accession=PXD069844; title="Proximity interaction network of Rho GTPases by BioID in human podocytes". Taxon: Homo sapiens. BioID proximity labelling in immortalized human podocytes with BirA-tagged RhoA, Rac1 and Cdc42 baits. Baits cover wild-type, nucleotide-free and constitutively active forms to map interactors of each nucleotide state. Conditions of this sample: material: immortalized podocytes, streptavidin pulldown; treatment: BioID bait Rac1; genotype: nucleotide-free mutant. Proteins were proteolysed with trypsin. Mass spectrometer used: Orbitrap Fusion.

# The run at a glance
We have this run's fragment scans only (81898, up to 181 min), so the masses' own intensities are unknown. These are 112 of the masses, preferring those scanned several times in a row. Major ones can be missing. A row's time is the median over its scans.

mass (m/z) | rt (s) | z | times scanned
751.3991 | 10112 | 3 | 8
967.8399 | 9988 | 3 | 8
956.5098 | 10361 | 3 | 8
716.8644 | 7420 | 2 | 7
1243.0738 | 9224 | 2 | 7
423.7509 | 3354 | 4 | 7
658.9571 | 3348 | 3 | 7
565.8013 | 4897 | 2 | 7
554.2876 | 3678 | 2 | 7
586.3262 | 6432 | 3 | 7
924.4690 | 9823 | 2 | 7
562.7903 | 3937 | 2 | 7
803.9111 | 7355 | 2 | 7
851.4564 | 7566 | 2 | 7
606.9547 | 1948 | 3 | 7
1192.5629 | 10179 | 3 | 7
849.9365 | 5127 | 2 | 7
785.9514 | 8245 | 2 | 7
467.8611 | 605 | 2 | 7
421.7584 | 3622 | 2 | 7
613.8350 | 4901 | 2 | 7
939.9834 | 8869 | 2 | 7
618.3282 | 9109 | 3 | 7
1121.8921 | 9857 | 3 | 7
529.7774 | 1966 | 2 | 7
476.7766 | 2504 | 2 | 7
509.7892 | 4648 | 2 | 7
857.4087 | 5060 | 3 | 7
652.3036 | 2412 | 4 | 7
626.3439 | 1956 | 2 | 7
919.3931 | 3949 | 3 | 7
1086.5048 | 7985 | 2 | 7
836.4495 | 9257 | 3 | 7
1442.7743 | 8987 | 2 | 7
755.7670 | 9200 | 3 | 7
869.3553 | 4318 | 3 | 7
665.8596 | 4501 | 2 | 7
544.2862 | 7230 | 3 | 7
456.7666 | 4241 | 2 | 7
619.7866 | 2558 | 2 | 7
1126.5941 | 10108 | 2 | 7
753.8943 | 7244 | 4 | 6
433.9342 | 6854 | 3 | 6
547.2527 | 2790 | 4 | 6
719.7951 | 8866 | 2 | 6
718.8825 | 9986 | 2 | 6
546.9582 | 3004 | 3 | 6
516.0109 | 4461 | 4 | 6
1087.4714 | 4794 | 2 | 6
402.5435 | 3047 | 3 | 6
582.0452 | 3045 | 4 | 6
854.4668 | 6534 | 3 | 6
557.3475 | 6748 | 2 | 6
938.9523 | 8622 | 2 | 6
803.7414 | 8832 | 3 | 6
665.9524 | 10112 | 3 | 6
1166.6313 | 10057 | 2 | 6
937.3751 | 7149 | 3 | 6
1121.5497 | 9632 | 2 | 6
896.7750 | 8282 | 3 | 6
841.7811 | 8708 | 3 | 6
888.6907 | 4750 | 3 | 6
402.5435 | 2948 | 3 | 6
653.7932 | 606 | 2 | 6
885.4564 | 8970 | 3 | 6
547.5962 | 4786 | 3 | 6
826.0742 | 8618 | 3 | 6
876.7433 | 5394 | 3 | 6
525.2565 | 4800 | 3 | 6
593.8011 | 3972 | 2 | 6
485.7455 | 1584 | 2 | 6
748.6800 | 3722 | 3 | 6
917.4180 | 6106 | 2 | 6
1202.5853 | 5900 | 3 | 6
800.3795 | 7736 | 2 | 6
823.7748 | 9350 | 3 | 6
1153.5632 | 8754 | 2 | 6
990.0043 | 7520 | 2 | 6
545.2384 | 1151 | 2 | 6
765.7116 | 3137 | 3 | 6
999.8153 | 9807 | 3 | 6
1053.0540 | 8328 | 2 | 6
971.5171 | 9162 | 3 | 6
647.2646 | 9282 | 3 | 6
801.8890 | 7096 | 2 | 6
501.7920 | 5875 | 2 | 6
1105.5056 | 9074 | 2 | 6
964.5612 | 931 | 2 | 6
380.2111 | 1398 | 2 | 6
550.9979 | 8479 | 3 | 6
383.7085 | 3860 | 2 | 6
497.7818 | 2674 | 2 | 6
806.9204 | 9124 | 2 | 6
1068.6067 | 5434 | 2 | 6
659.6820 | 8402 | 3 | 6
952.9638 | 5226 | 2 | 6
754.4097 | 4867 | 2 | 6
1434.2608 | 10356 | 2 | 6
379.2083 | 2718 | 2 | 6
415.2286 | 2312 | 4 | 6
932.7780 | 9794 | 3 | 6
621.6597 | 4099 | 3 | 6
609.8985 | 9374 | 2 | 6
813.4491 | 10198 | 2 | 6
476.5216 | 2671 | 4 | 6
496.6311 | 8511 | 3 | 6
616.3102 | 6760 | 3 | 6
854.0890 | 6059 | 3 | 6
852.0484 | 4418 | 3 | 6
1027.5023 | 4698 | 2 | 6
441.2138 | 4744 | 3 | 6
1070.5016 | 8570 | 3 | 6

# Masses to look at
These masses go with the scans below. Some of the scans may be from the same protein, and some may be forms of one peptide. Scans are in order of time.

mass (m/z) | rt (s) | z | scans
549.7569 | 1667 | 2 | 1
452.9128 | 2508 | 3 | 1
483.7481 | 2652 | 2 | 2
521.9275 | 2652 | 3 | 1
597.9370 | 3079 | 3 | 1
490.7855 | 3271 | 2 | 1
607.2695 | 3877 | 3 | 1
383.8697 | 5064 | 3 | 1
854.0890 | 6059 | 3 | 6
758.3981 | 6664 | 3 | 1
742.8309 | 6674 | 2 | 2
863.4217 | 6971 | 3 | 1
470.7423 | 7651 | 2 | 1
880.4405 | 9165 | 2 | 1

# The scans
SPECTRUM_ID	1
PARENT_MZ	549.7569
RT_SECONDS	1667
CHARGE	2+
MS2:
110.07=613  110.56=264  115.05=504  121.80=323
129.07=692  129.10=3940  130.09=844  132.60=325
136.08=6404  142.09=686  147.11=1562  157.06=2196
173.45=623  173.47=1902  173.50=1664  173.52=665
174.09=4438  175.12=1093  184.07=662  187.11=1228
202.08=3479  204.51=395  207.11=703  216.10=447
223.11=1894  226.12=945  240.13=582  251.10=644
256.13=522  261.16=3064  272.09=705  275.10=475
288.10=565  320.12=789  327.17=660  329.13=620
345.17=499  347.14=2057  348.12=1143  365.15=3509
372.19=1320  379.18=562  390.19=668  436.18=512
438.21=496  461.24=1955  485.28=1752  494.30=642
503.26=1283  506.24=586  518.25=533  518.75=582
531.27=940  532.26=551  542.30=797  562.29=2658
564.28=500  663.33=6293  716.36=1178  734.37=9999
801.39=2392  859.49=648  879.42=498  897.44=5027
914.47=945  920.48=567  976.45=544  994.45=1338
Leading candidate: NSYATTAENK, 99%
Peaks accounted for: 129.10 = y1-H2O | 130.09 = y1-NH3 | 136.08 = Y immonium | 147.11 = y1 | 174.09 = a2 | 184.07 = b2-H2O | 202.08 = b2 | 223.11 = int. SY-CO | 251.10 = int. SY | 261.16 = y2 | 347.14 = b3-H2O | 348.12 = b3-NH3 | 365.15 = b3 | 372.19 = y3-H2O | 436.18 = b4 | 461.24 = y4 | 562.29 = y5 | 663.33 = y6 | 716.36 = y7-H2O | 734.37 = y7 | 879.42 = y8-H2O | 897.44 = y8

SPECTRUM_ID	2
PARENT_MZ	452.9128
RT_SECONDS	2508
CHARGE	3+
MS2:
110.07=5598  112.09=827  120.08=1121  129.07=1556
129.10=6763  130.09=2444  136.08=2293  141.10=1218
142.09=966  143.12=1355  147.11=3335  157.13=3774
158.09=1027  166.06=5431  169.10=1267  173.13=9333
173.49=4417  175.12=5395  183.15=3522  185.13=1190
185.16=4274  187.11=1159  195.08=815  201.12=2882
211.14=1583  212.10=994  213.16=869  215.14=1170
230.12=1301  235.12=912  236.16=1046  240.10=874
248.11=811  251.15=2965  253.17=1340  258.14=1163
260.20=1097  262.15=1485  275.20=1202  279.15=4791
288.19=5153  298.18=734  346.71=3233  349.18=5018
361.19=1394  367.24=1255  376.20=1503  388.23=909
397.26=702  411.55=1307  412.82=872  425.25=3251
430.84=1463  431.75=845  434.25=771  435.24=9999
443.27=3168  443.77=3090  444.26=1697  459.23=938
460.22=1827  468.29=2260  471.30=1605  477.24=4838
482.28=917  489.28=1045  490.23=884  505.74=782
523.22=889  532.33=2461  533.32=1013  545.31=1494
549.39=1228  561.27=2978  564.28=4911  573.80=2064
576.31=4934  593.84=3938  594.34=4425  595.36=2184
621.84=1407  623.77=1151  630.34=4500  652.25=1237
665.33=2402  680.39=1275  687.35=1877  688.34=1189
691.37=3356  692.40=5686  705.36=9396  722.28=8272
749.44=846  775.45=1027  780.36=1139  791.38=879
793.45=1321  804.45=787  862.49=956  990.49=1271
Leading candidate: PLRPLDTSQSSR, 99%
Peaks accounted for: 112.09 = R-NH3 immonium | 158.09 = y1-NH3 | 175.12 = y1 | 183.15 = a2 | 211.14 = b2 | 230.12 = y4-H2O++ | 262.15 = y2 | 346.71 = b6++ | 349.18 = y3 | 367.24 = b3 | 388.23 = b7-H2O++ | 431.75 = b8-H2O++ | 459.23 = y4-H2O | 460.22 = y4-NH3 | 477.24 = y4 | 482.28 = int. RPLD | 564.28 = y5 | 573.80 = y10++ | 630.34 = y11++ | 665.33 = y6 | 692.40 = b6 | 775.45 = b7-H2O | 780.36 = y7 | 793.45 = b7 | 862.49 = b8-H2O | 990.49 = y9

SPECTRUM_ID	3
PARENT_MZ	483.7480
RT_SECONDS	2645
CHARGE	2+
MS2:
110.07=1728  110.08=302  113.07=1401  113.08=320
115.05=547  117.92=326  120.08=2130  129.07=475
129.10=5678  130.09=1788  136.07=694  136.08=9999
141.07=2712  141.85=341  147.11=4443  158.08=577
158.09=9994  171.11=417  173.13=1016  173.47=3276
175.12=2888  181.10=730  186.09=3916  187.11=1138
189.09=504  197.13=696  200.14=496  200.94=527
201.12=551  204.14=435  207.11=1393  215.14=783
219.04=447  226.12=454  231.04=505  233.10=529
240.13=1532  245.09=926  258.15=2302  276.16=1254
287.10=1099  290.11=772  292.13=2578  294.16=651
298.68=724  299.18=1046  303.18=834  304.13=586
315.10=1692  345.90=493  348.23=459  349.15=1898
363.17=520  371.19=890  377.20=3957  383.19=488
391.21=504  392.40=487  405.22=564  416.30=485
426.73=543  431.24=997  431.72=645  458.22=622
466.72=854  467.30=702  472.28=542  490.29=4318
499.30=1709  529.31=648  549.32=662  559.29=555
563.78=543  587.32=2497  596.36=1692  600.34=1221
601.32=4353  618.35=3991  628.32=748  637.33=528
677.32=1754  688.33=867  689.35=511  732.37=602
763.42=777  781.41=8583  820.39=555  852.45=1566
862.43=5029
Leading candidate: NAYQLTEK, 99%
Peaks accounted for: 129.10 = y1-H2O | 130.09 = y1-NH3 | 136.08 = Y immonium | 147.11 = y1 | 158.09 = a2 | 186.09 = b2 | 197.13 = int. LT-H2O | 215.14 = int. LT | 258.15 = y2-H2O | 276.16 = y2 | 292.13 = int. YQ | 349.15 = b3 | 363.17 = int. AYQ | 377.20 = y3 | 391.21 = y6++ | 405.22 = int. YQL | 426.73 = y7++ | 472.28 = y4-H2O | 490.29 = y4 | 600.34 = y5-H2O | 601.32 = y5-NH3 | 618.35 = y5 | 781.41 = y6 | 820.39 = b7 | 852.45 = y7

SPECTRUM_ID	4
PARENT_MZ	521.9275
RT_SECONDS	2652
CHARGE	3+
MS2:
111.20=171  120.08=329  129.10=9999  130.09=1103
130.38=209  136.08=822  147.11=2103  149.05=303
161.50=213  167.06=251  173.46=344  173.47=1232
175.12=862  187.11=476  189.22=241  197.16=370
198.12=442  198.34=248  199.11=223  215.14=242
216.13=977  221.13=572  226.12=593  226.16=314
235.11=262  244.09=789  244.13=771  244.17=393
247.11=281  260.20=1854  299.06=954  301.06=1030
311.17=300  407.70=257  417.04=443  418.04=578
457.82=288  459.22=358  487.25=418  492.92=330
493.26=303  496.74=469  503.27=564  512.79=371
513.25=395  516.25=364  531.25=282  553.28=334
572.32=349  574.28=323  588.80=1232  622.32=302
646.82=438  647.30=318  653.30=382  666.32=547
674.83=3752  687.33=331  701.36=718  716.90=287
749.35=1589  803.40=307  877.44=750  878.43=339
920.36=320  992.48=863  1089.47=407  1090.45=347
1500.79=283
Leading candidate: SKGDALDKC[+58.0055]QAELK, 99%
Peaks accounted for: 129.10 = y1-H2O | 130.09 = y1-NH3 | 147.11 = y1 | 198.12 = b2-H2O | 199.11 = b2-NH3 | 216.13 = b2 | 244.09 = int. GDA | 260.20 = y2 | 459.22 = b5 | 492.92 = y13+++ | 496.74 = y8++ | 516.25 = prec-NH3+++ | 553.28 = y9++ | 588.80 = y10++ | 666.32 = y12-NH3++ | 674.83 = y12++ | 687.33 = b7 | 749.35 = y6 | 877.44 = y7 | 992.48 = y8

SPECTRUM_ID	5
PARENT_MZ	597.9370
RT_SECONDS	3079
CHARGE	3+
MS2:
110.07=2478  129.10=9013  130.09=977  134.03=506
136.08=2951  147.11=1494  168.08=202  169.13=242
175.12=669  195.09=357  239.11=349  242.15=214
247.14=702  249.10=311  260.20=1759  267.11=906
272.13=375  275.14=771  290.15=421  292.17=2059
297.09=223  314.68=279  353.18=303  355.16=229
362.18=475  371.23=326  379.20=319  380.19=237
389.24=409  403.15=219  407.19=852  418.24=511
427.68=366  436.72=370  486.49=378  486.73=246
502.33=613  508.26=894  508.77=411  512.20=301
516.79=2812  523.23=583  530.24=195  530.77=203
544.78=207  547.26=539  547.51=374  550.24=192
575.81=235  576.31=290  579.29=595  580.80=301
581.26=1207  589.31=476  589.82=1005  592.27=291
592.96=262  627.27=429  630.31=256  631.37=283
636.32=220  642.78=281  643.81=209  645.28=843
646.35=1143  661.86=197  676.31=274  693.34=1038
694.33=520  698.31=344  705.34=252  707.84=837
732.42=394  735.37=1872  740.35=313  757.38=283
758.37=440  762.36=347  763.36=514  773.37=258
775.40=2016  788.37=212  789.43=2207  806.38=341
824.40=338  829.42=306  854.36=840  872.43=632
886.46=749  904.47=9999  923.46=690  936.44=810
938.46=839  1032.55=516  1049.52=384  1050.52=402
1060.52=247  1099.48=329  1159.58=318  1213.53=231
Leading candidate: HELQANC[+58.0055]YEEVKDR, 99%
Peaks accounted for: 110.07 = H immonium | 136.08 = Y immonium | 175.12 = y1 | 239.11 = a2 | 249.10 = b2-H2O | 267.11 = b2 | 290.15 = y2 | 314.68 = y5-H2O++ | 362.18 = b3-H2O | 379.20 = y6-H2O++ | 380.19 = b3 | 418.24 = y3 | 427.68 = b7++ | 550.24 = y8++ | 579.29 = b5 | 592.27 = prec-NH3+++ | 642.78 = y10++ | 646.35 = y5 | 676.31 = b6-NH3 | 693.34 = b6 | 757.38 = y6-H2O | 758.37 = y6-NH3 | 763.36 = y12++ | 775.40 = y6 | 938.46 = y7 | 1099.48 = y8 | 1213.53 = y9
Another precursor seems to contribute: YKDGTELELK (2+, m/z 598.31): 147.11 = y1 | 260.20 = y2 | 292.17 = b2 | 389.24 = y3 | 407.19 = b3 | 502.33 = y4 | 631.37 = y5 | 732.42 = y6 | 789.43 = y7 | 904.47 = y8 | 936.44 = b8 | 1049.52 = b9

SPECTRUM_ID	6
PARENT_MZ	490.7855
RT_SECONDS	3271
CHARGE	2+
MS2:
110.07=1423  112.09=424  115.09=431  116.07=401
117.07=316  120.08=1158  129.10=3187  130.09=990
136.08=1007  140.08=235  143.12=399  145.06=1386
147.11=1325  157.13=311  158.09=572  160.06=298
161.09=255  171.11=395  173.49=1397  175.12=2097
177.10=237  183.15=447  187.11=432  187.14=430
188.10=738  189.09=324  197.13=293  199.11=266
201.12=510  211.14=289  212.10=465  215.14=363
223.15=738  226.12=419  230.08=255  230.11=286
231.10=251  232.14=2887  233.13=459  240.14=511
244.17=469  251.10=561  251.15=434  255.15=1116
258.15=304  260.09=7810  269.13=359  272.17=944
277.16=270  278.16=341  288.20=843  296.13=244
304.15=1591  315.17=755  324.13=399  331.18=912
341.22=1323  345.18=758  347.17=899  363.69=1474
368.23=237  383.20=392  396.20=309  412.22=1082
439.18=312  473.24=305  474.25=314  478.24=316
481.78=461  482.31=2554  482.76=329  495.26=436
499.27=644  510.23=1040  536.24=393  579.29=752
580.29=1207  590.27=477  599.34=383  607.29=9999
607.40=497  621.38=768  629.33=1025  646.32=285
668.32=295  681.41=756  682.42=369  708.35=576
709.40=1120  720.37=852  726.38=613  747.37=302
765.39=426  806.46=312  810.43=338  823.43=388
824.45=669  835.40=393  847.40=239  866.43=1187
Leading candidate: not identified
Some peaks fit a peptide that may have been co-isolated: SGDLPYDGR (2+, m/z 490.23): 145.06 = b2 | 175.12 = y1 | 232.14 = y2 | 260.09 = b3 | 347.17 = y3 | 510.23 = y4 | 607.29 = y5 | 720.37 = y6

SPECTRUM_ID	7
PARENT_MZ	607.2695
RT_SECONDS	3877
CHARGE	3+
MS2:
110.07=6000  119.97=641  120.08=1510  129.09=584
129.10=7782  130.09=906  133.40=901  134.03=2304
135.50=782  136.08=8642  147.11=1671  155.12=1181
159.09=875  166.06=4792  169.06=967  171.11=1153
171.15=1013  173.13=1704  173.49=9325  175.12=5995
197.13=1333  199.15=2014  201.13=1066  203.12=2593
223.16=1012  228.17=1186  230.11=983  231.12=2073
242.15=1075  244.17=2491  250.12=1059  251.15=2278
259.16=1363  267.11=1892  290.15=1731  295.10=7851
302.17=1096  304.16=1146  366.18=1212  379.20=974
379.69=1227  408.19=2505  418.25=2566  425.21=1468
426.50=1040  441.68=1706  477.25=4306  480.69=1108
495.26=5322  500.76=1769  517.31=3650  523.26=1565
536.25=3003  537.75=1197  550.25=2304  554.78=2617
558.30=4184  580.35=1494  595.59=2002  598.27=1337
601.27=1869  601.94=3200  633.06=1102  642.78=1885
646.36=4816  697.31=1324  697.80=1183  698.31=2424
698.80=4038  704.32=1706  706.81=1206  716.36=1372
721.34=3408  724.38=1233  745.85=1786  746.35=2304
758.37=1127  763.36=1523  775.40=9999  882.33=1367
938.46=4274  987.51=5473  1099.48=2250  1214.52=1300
Compared with scan 5, the neutral mass is about 28.00 Da heavier. Recurring here: scan 5's y3, y5, y6, y7, y8, y8++, y10++ and y12++. Shifted by that mass, divided by the ion's charge: scan 5's b2 to 295.10, b3 to 408.19, b6 to 721.34, b7++ to 441.68.
Leading candidate: [+27.9949]-HELQANC[+58.0055]YEEVKDR, 85%
Peaks accounted for: 110.07 = H immonium | 136.08 = Y immonium | 166.06 = b1 | 175.12 = y1 | 228.17 = int. VK | 242.15 = int. LQ | 259.16 = y4++ | 267.11 = a2 | 290.15 = y2 | 295.10 = b2 | 379.20 = y6-H2O++ | 379.69 = y6-NH3++ | 408.19 = b3 | 418.25 = y3 | 441.68 = b7++ | 517.31 = y4 | 536.25 = b4 | 550.25 = y8++ | 601.27 = prec-H2O+++ | 642.78 = y10++ | 646.36 = y5 | 697.80 = y11-H2O++ | 706.81 = y11++ | 721.34 = b6 | 758.37 = y6-NH3 | 763.36 = y12++ | 775.40 = y6 | 882.33 = b7 | 938.46 = y7 | 1099.48 = y8

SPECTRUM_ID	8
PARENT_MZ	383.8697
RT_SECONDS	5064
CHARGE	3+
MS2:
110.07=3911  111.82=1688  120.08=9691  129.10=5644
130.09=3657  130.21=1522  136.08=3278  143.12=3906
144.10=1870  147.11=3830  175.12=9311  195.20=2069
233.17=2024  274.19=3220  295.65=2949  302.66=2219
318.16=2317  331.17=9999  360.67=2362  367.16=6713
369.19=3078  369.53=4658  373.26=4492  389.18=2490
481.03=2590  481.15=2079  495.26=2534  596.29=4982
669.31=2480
Leading candidate: unassigned

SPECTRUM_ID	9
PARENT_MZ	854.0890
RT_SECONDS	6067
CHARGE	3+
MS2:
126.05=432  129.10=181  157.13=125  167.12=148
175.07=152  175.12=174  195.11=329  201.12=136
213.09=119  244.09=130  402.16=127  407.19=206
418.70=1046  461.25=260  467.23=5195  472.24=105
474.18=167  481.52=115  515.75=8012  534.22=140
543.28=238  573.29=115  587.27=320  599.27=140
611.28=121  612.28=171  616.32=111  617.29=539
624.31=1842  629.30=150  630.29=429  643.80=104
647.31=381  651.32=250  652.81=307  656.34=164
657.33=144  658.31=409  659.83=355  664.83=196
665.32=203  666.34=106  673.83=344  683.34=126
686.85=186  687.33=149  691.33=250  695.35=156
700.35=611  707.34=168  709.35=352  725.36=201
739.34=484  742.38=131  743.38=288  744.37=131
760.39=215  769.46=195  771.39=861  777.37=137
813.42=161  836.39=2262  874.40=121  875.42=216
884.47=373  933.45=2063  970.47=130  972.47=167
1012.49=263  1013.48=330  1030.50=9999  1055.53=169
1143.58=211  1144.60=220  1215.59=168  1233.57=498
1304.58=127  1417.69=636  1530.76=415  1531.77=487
Leading candidate: SSSTGNLLDKDDLAIPPPDYGAASR, 99%
Peaks accounted for: 167.12 = int. PP-CO | 175.07 = b2 | 175.12 = y1 | 195.11 = int. PP | 213.09 = int. PD | 244.09 = b3-H2O | 402.16 = b5-H2O | 407.19 = int. PPPD | 418.70 = y8++ | 461.25 = y5 | 467.23 = y9++ | 472.24 = int. LDKD | 474.18 = int. DKDD | 515.75 = y10++ | 534.22 = b6 | 617.29 = b12++ | 624.31 = y6 | 647.31 = b7 | 664.83 = b13-H2O++ | 665.32 = b13-NH3++ | 673.83 = b13++ | 700.35 = b14-H2O++ | 709.35 = b14++ | 739.34 = y7 | 742.38 = b8-H2O | 760.39 = b8 | 836.39 = y8 | 875.42 = b9 | 933.45 = y9 | 1012.49 = y10-H2O | 1013.48 = y10-NH3 | 1030.50 = y10 | 1143.58 = y11 | 1144.60 = y11 13C | 1233.57 = b12 | 1417.69 = b14 | 1530.76 = b15 | 1531.77 = b15 13C

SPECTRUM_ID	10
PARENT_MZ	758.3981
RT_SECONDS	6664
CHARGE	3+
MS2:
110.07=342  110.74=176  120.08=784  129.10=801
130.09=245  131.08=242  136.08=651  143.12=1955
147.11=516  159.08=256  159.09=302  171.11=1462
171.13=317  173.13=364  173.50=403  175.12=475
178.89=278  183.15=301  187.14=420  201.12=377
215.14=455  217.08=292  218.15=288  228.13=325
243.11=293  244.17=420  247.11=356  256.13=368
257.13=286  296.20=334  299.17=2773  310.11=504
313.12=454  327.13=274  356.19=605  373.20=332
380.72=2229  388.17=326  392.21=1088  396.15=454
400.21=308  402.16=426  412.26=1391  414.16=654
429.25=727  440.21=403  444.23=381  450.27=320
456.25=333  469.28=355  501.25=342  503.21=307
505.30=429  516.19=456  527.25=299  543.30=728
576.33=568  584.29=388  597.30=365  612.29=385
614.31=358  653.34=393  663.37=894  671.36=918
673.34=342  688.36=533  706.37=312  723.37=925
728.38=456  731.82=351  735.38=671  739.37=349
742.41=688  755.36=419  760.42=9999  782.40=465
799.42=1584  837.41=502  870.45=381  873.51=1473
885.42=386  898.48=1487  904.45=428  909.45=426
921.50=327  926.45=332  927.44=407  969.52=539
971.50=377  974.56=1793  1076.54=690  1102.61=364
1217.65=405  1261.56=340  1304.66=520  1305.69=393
Leading candidate: AVQLMQQVASN[+0.9840]GATLPSALSASK, 98%
Peaks accounted for: 129.10 = y1-H2O | 130.09 = y1-NH3 | 131.08 = int. AS-CO | 143.12 = a2 | 147.11 = y1 | 159.08 = int. AS | 171.11 = b2 | 173.13 = int. LS-CO | 187.14 = int. TL-CO | 201.12 = int. LS | 215.14 = int. TL | 228.13 = int. VQ | 256.13 = int. PSA | 257.13 = int. QQ | 299.17 = b3 | 356.19 = int. QQV | 380.72 = y8++ | 388.17 = int. MQQ | 392.21 = y4 | 412.26 = b4 | 456.25 = int. PSALS | 501.25 = int. QLMQ | 505.30 = y5 | 543.30 = b5 | 576.33 = y6 | 653.34 = b6-H2O | 663.37 = y7 | 671.36 = b6 | 688.36 = y15++ | 742.41 = y8-H2O | 760.42 = y8 | 782.40 = b7-NH3 | 799.42 = b7 | 873.51 = y9 | 898.48 = b8 | 969.52 = b9 | 974.56 = y10 | 1102.61 = y12 | 1217.65 = y13 | 1304.66 = y14

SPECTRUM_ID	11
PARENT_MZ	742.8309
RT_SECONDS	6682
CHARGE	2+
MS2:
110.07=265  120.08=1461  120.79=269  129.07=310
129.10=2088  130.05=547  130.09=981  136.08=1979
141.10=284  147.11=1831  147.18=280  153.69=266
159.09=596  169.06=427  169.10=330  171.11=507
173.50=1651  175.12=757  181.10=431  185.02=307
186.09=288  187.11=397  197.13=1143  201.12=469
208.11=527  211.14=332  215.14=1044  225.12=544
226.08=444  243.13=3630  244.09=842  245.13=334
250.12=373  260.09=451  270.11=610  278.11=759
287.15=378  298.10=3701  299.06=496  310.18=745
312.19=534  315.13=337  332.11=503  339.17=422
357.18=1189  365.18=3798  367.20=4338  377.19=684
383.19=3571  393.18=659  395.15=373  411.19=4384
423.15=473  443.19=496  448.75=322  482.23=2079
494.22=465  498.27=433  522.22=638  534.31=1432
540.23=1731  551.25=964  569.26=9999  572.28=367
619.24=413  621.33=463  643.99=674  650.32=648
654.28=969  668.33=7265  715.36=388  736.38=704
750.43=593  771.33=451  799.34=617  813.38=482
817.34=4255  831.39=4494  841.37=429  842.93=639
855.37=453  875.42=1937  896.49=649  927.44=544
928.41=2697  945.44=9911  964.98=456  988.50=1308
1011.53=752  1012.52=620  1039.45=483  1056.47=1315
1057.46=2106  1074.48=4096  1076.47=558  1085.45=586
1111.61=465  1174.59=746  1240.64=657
Leading candidate: [-17.0265]-QGELENYVSDGYK, 99%
Peaks accounted for: 129.10 = y1-H2O | 130.09 = y1-NH3 | 136.08 = Y immonium | 147.11 = y1 | 169.06 = b2 | 169.10 = int. VS-H2O | 187.11 = int. VS | 215.14 = int. EL-CO | 225.12 = int. EL-H2O | 226.08 = int. EN-H2O | 243.13 = int. EL | 244.09 = int. EN | 250.12 = int. NY-CO | 260.09 = int. SDG | 270.11 = a3 | 278.11 = int. NY | 298.10 = b3 | 310.18 = y2 | 339.17 = int. LEN-H2O | 357.18 = int. LEN | 367.20 = y3 | 377.19 = int. NYV | 383.19 = a4 | 393.18 = b4-H2O | 411.19 = b4 | 423.15 = int. SDGY | 482.23 = y4 | 522.22 = b5-H2O | 540.23 = b5 | 551.25 = y5-H2O | 569.26 = y5 | 650.32 = y6-H2O | 654.28 = b6 | 668.33 = y6 | 799.34 = b7-H2O | 813.38 = y7-H2O | 817.34 = b7 | 831.39 = y7 | 928.41 = y8-NH3 | 945.44 = y8 | 1056.47 = y9-H2O | 1057.46 = y9-NH3 | 1074.48 = y9

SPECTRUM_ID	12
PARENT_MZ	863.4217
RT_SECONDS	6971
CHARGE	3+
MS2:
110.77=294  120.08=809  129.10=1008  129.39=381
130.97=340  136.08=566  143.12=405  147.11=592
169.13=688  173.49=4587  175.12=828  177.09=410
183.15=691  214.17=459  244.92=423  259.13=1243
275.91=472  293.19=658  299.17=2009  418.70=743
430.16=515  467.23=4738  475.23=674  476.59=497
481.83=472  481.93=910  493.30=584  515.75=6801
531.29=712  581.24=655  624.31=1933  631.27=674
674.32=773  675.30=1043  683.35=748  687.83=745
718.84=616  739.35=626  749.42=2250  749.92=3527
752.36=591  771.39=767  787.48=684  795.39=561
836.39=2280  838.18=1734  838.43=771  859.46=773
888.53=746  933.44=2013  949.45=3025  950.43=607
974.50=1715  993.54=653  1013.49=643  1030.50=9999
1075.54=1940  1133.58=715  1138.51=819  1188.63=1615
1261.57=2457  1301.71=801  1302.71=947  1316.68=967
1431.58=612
Leading candidate: [+27.9949]-SSSTGNLLDKDDLAIPPPDYGAASR, 25%
Peaks accounted for: 136.08 = Y immonium | 175.12 = y1 | 418.70 = y8++ | 430.16 = b5-H2O | 467.23 = y9++ | 515.75 = y10++ | 624.31 = y6 | 631.27 = b12++ | 675.30 = b7 | 687.83 = b13++ | 739.35 = y7 | 836.39 = y8 | 933.44 = y9 | 1013.49 = b10-H2O | 1030.50 = y10 | 1261.57 = b12

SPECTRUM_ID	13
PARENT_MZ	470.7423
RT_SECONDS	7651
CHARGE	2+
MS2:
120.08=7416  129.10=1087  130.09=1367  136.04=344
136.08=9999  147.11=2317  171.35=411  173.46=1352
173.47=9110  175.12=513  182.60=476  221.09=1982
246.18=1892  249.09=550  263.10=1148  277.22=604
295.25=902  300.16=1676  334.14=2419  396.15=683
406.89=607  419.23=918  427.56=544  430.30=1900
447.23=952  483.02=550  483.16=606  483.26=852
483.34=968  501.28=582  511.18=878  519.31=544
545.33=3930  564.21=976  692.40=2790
Leading candidate: [+27.9949]-GYFDALVK, 85%
Peaks accounted for: 120.08 = F immonium | 129.10 = y1-H2O | 130.09 = y1-NH3 | 136.08 = Y immonium | 147.11 = y1 | 221.09 = a2 | 246.18 = y2 | 249.09 = b2 | 263.10 = int. FD | 300.16 = int. DAL | 334.14 = int. FDA | 396.15 = b3 | 419.23 = y7-H2O++ | 430.30 = y4 | 447.23 = int. FDAL | 511.18 = b4 | 545.33 = y5 | 564.21 = b5-H2O | 692.40 = y6

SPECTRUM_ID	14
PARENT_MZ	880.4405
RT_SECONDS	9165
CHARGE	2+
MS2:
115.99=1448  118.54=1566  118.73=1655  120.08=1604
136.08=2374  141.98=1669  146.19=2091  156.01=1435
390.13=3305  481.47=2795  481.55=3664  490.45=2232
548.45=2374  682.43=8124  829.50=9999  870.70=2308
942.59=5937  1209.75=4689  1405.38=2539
Leading candidate: LC[+58.0055]DC[+58.0055]PGLIFPSLLPR, 90%
Peaks accounted for: 120.08 = F immonium | 390.13 = b3 | 682.43 = y6 | 829.50 = y7 | 942.59 = y8 | 1209.75 = y11

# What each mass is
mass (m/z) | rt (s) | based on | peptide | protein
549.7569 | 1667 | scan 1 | NSYATTAENK | a variant or close relative of BAIAP2
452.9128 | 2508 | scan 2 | PLRPLDTSQSSR | CBL
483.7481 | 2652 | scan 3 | NAYQLTEK | CEP55
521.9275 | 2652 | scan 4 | SKGDALDKC[+58.0055]QAELK | BAIAP2
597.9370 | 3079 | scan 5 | HELQANC[+58.0055]YEEVKDR | CFL1
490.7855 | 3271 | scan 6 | unlabelled | -
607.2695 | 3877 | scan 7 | [+27.9949]-HELQANC[+58.0055]YEEVKDR | CFL1
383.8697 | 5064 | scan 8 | unlabelled | -
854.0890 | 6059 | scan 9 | SSSTGNLLDKDDLAIPPPDYGAASR | BAIAP2
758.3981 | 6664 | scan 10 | AVQLMQQVASN[+0.9840]GATLPSALSASK | BAIAP2
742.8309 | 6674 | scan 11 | [-17.0265]-QGELENYVSDGYK | BAIAP2
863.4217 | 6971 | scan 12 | [+27.9949]-SSSTGNLLDKDDLAIPPPDYGAASR (only a guess) | BAIAP2, if the peptide is right
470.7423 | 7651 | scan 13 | [+27.9949]-GYFDALVK | BAIAP2
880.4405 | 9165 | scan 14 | LC[+58.0055]DC[+58.0055]PGLIFPSLLPR | GNL1

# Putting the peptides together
- Scans 1, 4, 9, 10, 11 and 13: 6 peptides of BAR/IMD domain-containing adapter protein 2 (BAIAP2, Q9UQB8) or of its close relatives. Scan 12 may belong here too.